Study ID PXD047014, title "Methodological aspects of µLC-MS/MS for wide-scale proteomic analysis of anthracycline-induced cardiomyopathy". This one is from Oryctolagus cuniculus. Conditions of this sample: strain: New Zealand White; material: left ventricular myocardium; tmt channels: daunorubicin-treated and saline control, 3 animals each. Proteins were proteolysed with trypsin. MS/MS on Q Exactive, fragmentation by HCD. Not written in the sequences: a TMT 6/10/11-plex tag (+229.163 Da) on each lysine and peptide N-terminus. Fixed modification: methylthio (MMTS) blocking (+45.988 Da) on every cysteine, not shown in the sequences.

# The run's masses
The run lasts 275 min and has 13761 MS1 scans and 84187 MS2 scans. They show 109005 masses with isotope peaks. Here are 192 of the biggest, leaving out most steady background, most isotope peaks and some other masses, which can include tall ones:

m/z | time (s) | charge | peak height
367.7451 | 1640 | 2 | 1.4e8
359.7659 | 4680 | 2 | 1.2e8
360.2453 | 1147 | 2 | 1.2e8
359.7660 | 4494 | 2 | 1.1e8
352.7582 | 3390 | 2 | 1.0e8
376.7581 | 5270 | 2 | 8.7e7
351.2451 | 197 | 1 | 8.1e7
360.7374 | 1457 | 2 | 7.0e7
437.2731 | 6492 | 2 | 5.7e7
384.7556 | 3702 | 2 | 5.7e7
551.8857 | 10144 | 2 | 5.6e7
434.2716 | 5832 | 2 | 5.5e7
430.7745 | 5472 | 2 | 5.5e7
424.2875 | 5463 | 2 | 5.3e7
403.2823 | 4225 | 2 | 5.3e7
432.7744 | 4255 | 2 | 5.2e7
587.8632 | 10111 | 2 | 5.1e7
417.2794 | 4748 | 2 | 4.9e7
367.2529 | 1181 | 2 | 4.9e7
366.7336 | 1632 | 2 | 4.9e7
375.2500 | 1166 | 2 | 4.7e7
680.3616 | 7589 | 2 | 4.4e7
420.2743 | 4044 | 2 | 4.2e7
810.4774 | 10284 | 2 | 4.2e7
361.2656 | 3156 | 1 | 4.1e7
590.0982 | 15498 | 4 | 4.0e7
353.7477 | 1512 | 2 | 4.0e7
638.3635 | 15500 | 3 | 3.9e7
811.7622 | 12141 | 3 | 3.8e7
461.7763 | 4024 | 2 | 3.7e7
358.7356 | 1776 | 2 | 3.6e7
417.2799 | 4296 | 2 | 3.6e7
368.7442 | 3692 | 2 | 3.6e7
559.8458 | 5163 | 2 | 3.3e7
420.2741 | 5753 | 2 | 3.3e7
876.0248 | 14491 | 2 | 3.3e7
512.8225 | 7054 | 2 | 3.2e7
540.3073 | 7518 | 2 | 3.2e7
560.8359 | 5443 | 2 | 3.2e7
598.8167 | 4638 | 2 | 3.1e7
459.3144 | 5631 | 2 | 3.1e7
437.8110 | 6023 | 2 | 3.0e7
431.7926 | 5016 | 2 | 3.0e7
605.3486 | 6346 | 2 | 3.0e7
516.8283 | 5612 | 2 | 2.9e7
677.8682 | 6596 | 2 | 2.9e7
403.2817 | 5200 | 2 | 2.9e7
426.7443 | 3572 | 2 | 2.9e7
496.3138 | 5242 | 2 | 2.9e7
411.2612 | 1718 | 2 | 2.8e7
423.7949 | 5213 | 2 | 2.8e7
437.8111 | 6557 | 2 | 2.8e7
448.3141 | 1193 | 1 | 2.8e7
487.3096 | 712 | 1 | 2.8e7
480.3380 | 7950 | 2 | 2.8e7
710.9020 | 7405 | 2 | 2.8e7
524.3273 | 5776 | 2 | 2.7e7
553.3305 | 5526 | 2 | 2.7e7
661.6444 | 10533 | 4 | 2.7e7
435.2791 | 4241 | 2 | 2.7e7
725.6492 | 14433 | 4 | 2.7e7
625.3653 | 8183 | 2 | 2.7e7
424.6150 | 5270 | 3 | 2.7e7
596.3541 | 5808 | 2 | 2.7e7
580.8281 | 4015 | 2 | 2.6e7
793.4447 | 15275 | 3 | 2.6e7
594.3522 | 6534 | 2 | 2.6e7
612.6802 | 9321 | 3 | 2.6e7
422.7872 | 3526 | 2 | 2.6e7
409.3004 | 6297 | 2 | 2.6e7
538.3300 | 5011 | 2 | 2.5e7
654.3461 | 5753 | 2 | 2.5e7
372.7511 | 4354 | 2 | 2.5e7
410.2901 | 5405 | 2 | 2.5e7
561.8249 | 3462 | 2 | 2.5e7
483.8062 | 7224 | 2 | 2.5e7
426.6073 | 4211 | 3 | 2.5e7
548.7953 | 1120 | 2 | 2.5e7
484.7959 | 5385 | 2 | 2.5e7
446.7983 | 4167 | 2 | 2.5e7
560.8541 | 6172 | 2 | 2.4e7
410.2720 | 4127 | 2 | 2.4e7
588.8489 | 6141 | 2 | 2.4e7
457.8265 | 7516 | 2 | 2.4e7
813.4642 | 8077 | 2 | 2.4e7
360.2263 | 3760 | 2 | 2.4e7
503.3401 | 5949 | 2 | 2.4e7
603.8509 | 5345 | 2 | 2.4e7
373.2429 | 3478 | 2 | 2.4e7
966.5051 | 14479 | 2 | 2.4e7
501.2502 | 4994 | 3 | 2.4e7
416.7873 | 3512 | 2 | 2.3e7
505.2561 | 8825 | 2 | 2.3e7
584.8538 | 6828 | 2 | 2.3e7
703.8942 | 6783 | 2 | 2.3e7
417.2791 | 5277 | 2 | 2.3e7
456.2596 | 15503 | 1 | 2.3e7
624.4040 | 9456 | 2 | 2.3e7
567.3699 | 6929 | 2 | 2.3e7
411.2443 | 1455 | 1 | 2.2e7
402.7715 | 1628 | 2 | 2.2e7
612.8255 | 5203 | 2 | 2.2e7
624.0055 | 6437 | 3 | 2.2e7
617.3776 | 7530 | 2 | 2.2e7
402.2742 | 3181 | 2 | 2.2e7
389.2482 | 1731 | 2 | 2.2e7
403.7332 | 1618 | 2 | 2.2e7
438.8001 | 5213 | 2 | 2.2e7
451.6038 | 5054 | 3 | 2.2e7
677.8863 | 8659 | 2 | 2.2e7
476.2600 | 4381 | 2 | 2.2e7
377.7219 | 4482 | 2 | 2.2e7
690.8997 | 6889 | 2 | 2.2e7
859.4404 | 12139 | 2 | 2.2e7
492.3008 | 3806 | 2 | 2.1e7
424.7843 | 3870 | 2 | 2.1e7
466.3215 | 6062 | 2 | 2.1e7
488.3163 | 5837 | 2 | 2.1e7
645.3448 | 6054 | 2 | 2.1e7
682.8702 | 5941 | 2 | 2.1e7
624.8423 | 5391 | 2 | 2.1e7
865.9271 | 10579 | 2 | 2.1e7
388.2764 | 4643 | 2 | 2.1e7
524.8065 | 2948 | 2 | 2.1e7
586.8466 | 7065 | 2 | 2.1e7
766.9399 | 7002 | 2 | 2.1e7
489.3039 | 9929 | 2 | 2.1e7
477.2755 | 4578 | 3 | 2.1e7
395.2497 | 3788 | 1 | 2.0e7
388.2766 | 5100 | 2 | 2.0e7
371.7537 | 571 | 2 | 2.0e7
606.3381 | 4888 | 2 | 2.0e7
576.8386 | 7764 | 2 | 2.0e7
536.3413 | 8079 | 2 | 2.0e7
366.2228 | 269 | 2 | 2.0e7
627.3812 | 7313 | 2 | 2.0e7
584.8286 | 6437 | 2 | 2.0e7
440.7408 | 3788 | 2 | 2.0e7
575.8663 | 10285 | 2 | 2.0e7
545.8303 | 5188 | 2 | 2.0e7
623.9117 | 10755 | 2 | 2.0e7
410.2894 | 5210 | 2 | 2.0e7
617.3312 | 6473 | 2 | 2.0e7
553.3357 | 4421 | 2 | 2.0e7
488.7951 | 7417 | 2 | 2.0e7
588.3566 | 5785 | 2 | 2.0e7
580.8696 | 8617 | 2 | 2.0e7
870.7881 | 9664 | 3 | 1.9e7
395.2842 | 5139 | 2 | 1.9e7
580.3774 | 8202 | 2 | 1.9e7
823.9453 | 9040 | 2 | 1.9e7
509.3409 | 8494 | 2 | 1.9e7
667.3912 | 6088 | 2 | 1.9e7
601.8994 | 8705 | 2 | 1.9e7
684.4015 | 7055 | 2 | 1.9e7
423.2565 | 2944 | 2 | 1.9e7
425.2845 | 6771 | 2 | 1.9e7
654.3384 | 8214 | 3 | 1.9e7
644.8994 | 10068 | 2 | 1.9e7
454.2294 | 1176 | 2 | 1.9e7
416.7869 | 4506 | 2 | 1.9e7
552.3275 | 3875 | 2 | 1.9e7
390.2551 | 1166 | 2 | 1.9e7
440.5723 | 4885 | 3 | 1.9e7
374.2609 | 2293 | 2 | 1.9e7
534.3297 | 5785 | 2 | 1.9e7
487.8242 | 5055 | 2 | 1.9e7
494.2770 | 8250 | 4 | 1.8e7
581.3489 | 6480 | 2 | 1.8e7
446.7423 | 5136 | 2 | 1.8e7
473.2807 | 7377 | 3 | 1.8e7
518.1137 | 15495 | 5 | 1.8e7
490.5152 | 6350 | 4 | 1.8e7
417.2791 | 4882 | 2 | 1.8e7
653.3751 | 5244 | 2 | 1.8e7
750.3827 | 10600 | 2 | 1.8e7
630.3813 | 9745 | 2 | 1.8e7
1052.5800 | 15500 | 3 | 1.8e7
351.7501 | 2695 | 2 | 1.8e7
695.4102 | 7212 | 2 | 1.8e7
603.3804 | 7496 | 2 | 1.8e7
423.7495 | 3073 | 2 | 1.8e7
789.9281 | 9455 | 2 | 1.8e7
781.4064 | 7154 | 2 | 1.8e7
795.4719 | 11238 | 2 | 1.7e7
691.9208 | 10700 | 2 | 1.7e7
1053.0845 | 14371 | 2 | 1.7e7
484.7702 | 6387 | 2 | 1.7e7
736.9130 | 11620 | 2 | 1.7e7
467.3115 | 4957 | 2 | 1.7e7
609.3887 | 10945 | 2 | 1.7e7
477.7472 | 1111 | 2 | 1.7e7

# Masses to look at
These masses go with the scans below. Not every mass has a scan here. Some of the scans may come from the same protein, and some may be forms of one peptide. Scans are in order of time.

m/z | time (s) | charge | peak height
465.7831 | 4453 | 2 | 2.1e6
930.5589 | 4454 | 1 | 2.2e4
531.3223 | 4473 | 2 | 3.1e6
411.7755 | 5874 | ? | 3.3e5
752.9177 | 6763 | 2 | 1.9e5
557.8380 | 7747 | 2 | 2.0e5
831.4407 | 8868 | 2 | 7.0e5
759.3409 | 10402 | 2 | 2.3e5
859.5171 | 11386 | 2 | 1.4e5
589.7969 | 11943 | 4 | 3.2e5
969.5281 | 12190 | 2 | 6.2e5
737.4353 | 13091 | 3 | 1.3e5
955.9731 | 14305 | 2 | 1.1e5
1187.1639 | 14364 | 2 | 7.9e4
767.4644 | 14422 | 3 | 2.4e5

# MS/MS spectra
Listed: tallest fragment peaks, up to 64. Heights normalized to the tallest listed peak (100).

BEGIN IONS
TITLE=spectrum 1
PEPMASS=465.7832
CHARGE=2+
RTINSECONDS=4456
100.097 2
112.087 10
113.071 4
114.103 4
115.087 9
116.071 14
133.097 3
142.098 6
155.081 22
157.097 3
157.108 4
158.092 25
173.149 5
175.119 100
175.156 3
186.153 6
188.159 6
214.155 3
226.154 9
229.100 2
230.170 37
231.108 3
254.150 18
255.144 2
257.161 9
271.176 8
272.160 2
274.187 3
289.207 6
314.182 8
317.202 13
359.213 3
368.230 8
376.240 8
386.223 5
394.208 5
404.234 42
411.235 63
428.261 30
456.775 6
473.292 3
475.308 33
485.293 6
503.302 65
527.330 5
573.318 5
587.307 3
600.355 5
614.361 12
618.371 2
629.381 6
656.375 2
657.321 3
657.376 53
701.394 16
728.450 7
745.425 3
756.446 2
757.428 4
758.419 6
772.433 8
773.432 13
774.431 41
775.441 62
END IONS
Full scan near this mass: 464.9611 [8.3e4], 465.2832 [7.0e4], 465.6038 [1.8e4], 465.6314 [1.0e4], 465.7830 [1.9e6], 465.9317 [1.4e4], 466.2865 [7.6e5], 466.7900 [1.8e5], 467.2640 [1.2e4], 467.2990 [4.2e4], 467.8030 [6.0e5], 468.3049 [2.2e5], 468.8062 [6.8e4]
Sequence: SSVPGVR
Chance of being right: 99%
Protein: Vimentin (VIM, G1SWS9)
Assigned peaks: Imm-R-NH3 112.087, int(PG) 155.081, int(GV) 157.097, y1-H2O 157.108, y1-NH3 158.092, y1 175.119, whole tag 230.170, int(VPG) 254.150, y2-NH3 257.161, y2 274.187, a1 289.207, y3-NH3 314.182, b1 317.202, a2 376.240, b2-H2O 386.223, b2 404.234, y4-NH3 411.235, y4 428.261, precursor-H2O 2+ 456.775, a3 475.308, b3-H2O 485.293, b3 503.302, y5 527.330, b4 600.355, y6 614.361, a5 629.381, b5 657.376, a6 728.450, b6 756.446

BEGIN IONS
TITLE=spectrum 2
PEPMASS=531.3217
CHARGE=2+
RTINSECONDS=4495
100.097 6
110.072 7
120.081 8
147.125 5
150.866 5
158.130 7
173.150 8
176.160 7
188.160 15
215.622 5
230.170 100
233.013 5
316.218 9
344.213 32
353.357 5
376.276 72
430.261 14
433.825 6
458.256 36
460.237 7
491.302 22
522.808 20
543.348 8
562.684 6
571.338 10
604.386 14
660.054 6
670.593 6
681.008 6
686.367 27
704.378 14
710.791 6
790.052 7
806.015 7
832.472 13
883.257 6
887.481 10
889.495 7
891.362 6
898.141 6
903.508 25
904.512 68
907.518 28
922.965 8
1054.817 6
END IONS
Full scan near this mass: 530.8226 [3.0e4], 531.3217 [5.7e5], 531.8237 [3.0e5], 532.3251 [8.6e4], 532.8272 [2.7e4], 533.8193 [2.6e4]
Sequence: no reliable match

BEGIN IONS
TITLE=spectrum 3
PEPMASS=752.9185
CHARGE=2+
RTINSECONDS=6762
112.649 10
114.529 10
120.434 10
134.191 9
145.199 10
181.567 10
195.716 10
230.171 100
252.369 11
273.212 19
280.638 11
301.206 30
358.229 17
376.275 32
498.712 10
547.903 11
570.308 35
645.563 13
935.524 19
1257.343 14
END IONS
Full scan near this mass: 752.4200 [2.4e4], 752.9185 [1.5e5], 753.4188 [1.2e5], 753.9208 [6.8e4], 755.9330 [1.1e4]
Sequence: AGPDLTESEK
Chance of being right: 90%
Protein: Sorbin and SH3 domain containing 1 (SORBS1, G1T5V5)
Assigned peaks: whole tag 230.171, a1 273.212, b1 301.206, b2 358.229, y1 376.275, b4 570.308, y6 935.524

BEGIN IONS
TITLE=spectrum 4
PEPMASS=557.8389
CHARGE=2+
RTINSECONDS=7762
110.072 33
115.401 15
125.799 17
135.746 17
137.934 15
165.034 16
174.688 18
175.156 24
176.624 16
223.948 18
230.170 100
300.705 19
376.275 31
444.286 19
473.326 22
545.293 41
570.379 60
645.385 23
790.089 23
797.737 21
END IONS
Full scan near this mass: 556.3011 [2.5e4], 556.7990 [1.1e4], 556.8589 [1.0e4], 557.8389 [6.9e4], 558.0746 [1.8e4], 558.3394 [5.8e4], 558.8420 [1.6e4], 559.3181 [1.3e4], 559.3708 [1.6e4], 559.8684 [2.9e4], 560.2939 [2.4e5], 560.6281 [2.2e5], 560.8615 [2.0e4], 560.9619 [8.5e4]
Sequence: GNSGPPK
Chance of being right: 90%
Protein: Proline rich coiled-coil 2C (PRRC2C, G1TAK0)
Assigned peaks: whole tag 230.170, y1 376.275, y2 473.326, b4 545.293, y3 570.379

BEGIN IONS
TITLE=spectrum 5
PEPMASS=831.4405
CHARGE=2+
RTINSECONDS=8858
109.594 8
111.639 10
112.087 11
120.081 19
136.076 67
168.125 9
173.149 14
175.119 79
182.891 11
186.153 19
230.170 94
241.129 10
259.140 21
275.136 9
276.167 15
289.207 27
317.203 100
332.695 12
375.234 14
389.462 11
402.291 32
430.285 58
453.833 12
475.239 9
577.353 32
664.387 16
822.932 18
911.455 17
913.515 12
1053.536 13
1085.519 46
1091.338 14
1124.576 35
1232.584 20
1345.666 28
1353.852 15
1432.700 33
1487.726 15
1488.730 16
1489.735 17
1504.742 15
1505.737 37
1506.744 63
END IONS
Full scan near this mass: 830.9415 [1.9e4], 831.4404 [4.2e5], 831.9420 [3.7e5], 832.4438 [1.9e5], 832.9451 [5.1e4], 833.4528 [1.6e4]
Sequence: SLFSSGSGTAYVTR
Chance of being right: 99%
Protein: Vimentin (VIM, G1SWS9)
Assigned peaks: Imm-R-NH3 112.087, Imm-F 120.081, Imm-Y 136.076, y1 175.119, whole tag 230.170, y2-NH3 259.140, y2 276.167, a1 289.207, b1 317.203, y3 375.234, a2 402.291, b2 430.285, b3 577.353, b4 664.387, precursor-NH3 2+ 822.932, y9 911.455, b9 1053.536, y11 1085.519, b10 1124.576, y12 1232.584, y13 1345.666

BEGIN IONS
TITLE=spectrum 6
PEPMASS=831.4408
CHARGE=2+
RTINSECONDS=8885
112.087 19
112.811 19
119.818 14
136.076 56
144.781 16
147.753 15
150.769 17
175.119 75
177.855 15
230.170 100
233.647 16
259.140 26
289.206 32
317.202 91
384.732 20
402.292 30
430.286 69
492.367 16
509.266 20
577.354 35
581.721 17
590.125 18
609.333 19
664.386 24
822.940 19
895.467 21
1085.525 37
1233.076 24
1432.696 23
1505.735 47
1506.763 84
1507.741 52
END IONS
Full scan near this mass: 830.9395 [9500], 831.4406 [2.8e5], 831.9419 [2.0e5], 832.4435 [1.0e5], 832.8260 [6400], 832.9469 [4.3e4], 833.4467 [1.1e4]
Same precursor as scan 5 and at about the same time. Recurring here: scan 5's b1, b2, b3, b4, y1 and y11.
Sequence: SLFSSGSGTAYVTR
Chance of being right: 99%
Protein: Vimentin (VIM, G1SWS9)
Assigned peaks: Imm-R-NH3 112.087, Imm-Y 136.076, y1 175.119, whole tag 230.170, y2-NH3 259.140, a1 289.206, b1 317.202, a2 402.292, b2 430.286, b3 577.354, y5 609.333, b4 664.386, b7 895.467, y11 1085.525

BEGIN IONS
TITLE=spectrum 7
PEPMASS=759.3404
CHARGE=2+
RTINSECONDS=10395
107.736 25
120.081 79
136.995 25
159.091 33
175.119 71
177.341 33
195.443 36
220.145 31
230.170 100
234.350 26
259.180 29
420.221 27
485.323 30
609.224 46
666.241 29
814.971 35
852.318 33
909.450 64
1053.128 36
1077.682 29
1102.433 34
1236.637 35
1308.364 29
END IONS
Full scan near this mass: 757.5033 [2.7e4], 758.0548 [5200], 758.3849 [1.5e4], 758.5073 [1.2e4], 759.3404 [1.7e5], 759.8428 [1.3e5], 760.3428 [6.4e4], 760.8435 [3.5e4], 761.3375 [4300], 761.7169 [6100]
Sequence: CDDGWFVGTSR
Chance of being right: 99%
Protein: Sorbin and SH3 domain containing 1 (SORBS1, G1T5V5)
Assigned peaks: Imm-F 120.081, Imm-W 159.091, y1 175.119, whole tag 230.170, y4 420.221, b3 609.224, b4 666.241, b5 852.318, y8 909.450

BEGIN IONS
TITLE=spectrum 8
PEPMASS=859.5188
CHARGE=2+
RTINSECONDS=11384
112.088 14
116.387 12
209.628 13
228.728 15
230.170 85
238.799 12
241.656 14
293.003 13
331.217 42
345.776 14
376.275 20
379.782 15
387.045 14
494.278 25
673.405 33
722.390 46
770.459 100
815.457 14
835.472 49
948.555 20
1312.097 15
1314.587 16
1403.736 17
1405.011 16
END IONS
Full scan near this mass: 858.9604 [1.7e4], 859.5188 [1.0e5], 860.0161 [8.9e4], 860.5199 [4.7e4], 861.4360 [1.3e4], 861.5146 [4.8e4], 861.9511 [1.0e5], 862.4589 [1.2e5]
Sequence: TYVELLPPAEK
Chance of being right: 90%
Protein: Sorbin and SH3 domain containing 1 (SORBS1, G1T5V5)
Assigned peaks: whole tag 230.170, b1 331.217, y1 376.275, b2 494.278, y4 673.405, b4 722.390, y5 770.459, b5 835.472, b6 948.555

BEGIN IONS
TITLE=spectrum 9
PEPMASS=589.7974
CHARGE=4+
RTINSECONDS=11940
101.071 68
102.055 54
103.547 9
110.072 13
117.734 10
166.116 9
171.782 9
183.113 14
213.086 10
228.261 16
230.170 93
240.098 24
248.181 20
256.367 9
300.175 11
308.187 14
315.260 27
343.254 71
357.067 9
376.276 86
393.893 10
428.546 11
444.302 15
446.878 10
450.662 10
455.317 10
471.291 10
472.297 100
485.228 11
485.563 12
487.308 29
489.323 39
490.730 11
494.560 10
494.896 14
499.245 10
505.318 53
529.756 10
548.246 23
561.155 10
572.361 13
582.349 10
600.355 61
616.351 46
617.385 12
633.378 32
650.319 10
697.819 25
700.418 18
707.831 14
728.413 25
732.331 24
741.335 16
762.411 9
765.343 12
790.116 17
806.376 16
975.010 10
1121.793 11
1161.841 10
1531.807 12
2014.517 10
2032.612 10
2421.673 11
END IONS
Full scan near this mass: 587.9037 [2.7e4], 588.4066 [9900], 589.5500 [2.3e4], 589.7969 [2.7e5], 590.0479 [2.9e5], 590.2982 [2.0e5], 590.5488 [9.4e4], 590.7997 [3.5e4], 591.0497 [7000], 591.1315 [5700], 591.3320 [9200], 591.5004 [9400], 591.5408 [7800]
Sequence: unknown

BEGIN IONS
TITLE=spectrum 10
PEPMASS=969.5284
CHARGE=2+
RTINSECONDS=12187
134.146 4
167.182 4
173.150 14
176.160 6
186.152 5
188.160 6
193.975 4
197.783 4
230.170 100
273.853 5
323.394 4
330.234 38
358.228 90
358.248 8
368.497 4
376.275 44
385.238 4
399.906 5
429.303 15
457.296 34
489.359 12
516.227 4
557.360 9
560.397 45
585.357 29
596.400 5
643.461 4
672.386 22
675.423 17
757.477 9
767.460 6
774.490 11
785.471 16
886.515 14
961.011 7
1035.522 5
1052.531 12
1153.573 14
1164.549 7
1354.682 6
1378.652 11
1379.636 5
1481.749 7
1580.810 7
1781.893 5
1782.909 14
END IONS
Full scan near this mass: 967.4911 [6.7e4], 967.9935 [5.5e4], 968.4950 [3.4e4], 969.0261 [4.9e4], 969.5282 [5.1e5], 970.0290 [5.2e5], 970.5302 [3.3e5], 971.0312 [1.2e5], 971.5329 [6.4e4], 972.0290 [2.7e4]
Sequence: QVQSLTCEVDALK
Chance of being right: 99%
Protein: Vimentin (VIM, G1SWS9)
Assigned peaks: whole tag 230.170, a1 330.234, b1 358.228, y1 376.275, a2 429.303, b2 457.296, y2 489.359, a3 557.360, y3 560.397, b3 585.357, b4 672.386, y4 675.423, a5 757.477, b5-H2O 767.460, y5 774.490, b5 785.471, b6 886.515, precursor-NH3 2+ 961.011, b7 1035.522, y7 1052.531, y8 1153.573, b8 1164.549, b10 1378.652, y11 1481.749, y12 1580.810

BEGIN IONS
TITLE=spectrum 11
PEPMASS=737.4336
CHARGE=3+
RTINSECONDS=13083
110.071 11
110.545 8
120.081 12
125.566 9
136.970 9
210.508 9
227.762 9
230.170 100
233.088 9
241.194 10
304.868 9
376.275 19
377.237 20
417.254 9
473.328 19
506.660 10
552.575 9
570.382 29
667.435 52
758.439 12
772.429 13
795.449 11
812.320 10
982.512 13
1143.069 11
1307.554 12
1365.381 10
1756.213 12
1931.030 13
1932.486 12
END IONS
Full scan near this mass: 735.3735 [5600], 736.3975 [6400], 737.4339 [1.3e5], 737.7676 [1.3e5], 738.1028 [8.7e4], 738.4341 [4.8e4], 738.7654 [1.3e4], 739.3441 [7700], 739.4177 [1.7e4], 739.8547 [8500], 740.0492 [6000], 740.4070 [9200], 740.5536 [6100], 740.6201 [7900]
Sequence: FFSELEFGKPPPK
Chance of being right: 99%
Protein: Sorbin and SH3 domain containing 1 (SORBS1, G1T5V5)
Assigned peaks: Imm-F 120.081, whole tag 230.170, y1 376.275, b1 377.237, y2 473.328, y3 570.382, y4 667.435, b9 2+ 772.429, b6 982.512

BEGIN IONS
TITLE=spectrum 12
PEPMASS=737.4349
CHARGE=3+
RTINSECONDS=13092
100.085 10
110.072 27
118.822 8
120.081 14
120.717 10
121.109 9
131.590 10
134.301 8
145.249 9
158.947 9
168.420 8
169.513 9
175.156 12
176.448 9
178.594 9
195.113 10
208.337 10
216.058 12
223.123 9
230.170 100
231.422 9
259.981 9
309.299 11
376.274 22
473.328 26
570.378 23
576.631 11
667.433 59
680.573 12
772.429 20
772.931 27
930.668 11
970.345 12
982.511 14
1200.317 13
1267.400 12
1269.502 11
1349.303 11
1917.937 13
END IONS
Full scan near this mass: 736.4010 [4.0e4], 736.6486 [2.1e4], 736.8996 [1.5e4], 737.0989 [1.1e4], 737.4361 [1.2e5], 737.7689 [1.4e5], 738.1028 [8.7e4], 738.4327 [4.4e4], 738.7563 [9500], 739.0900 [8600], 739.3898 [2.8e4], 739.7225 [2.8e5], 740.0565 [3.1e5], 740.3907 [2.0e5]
The same precursor as scan 11 and at about the same time. Recurring here: scan 11's b6, b9 2+, y1, y2, y3 and y4.
Sequence: FFSELEFGKPPPK
Chance of being right: 90%
Protein: Sorbin and SH3 domain containing 1 (SORBS1, G1T5V5)
Assigned peaks: Imm-F 120.081, whole tag 230.170, y1 376.274, y2 473.328, y3 570.378, y4 667.433, b9 2+ 772.429, b9 2+ 13C 772.931, b6 982.511

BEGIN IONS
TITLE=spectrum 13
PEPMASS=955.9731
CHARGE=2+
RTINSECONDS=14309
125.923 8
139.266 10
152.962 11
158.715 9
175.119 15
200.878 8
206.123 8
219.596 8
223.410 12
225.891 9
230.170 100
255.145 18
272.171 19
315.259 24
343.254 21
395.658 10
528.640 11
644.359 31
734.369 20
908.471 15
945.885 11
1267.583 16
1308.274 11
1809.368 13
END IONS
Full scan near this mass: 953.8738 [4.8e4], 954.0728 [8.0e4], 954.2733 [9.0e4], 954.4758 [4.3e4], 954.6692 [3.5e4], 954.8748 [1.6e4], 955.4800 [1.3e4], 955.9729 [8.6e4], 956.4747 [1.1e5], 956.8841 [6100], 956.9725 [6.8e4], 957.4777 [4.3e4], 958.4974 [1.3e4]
Sequence: IWDYTPGDCSILPR
Chance of being right: 90%
Protein: Sorbin and SH3 domain containing 1 (SORBS1, G1T5V5)
Assigned peaks: y1 175.119, whole tag 230.170, y2-NH3 255.145, y2 272.171, a1 315.259, b1 343.254, b3 644.359, y6 734.369, b5 908.471, y11 1267.583

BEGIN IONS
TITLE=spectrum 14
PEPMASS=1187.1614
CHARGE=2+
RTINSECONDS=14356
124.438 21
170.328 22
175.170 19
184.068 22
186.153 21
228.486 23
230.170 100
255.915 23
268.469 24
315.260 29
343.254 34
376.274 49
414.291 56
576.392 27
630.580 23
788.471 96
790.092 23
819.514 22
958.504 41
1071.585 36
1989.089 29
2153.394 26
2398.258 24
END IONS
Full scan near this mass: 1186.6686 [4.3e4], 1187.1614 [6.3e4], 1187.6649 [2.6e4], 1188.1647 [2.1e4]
Sequence: IAVGSDADLVIWDPDSIK via the M+1 peak
Chance of being right: 90%
Protein: Dihydropyrimidinase-related protein 2 (DPYSL2, G1U974)
Assigned peaks: whole tag 230.170, a1 315.260, b1 343.254, y1 376.274, b2 414.291, y3 576.392, y5 788.471, b8 958.504, b9 1071.585

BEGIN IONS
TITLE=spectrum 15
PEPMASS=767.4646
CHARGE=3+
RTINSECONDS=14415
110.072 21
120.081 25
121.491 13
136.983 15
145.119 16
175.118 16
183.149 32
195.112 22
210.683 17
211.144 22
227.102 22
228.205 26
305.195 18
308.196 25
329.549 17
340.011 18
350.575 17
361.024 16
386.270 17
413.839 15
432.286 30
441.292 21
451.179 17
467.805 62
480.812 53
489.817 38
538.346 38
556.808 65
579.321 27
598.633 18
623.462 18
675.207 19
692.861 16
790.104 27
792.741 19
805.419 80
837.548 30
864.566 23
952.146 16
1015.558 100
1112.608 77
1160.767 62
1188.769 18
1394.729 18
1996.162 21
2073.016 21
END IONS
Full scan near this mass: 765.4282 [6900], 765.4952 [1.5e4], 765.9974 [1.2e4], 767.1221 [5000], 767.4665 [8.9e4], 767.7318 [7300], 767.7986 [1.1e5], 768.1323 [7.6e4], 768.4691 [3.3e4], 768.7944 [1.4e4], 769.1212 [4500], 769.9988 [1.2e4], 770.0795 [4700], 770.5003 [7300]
Sequence: RPLALTPPLPPLPEASVFR
Chance of being right: 99%
Protein: Sorbin and SH3 domain containing 1 (SORBS1, G1T5V5)
Assigned peaks: Imm-F 120.081, y1 175.118, int(PL-CO) 183.149, int(PP) 195.112, int(PL) 211.144, int(PE) 227.102, int(PPL) 308.196, b1 386.270, b6-H2O 2+ 432.286, b6 2+ 441.292, b7-H2O 2+ 480.812, b7 2+ 489.817, b8 2+ 538.346, y10 2+ 556.808, y5 579.321, y7 805.419, y9 1015.558, y10 1112.608, a9 1160.767, b9 1188.769

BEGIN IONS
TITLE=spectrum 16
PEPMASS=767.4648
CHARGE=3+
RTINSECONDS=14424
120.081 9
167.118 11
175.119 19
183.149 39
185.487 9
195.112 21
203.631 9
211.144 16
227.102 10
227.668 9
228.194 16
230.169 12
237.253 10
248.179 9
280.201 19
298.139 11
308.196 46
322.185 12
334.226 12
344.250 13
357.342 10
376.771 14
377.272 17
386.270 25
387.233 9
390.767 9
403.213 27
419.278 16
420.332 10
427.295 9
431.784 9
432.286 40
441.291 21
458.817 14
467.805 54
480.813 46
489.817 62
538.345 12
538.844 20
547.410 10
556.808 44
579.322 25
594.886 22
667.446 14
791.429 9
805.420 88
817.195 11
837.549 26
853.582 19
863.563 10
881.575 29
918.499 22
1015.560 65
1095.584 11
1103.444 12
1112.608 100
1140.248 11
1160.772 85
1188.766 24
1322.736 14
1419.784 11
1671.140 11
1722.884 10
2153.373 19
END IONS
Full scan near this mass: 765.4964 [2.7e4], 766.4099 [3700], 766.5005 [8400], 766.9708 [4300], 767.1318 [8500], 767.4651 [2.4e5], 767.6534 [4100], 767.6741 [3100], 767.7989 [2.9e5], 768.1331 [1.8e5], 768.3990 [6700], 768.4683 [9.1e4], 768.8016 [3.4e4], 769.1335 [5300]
Same precursor as scan 15 and at about the same time. Shared peaks include that scan's b8 2+, b9, y1, y5, y7, y9, y10 and y10 2+.
Sequence: RPLALTPPLPPLPEASVFR
Chance of being right: 99%
Protein: Sorbin and SH3 domain containing 1 (SORBS1, G1T5V5)
Assigned peaks: Imm-F 120.081, int(PP-CO) 167.118, y1 175.119, int(PL-CO) 183.149, int(PP) 195.112, int(PL) 211.144, int(PE) 227.102, whole tag 230.169, int(PEA) 298.139, int(PPL) 308.196, y2 322.185, b4 2+ 334.226, b1 386.270, b5 2+ 390.767, y7 2+ 403.213, b6-H2O 2+ 432.286, b6 2+ 441.291, b7-H2O 2+ 480.813, b7 2+ 489.817, b8 2+ 538.345, y10 2+ 556.808, y5 579.322, b9 2+ 594.886, b4 667.446, y7 805.420, a6 853.582, b6-H2O 863.563, b6 881.575, y8 918.499, y9 1015.560, y10-NH3 1095.584, y10 1112.608, a9 1160.772, b9 1188.766, y12 1322.736

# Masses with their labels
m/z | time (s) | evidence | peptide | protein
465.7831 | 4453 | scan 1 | SSVPGVR | VIM
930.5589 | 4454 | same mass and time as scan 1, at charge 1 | SSVPGVR | VIM
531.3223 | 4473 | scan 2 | unassigned | -
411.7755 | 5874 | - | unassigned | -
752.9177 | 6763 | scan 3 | AGPDLTESEK | SORBS1
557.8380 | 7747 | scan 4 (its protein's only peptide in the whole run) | GNSGPPK | PRRC2C (rests on one peptide)
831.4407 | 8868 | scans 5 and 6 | SLFSSGSGTAYVTR | VIM
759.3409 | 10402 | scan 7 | CDDGWFVGTSR | SORBS1
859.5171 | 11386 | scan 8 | TYVELLPPAEK | SORBS1
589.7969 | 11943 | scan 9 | unassigned | -
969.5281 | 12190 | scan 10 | QVQSLTCEVDALK | VIM
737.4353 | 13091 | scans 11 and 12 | FFSELEFGKPPPK | SORBS1
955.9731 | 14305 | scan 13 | IWDYTPGDCSILPR | SORBS1
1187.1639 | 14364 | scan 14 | IAVGSDADLVIWDPDSIK via the M+1 peak | DPYSL2
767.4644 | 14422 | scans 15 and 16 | RPLALTPPLPPLPEASVFR | SORBS1

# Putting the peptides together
- Scans 1, 5, 6 and 10: 3 peptides of Vimentin (VIM, G1SWS9). These scans cover residues 51-64, 72-78 and 322-334 of its 466 residues.
- Scans 3, 7, 8, 11, 12, 13, 15 and 16: 6 peptides of Sorbin and SH3 domain containing 1 (SORBS1, G1T5V5). These scans cover residues 525-537, 539-552, 800-810, 954-972, 1176-1185 and 1239-1249 of its 1267 residues.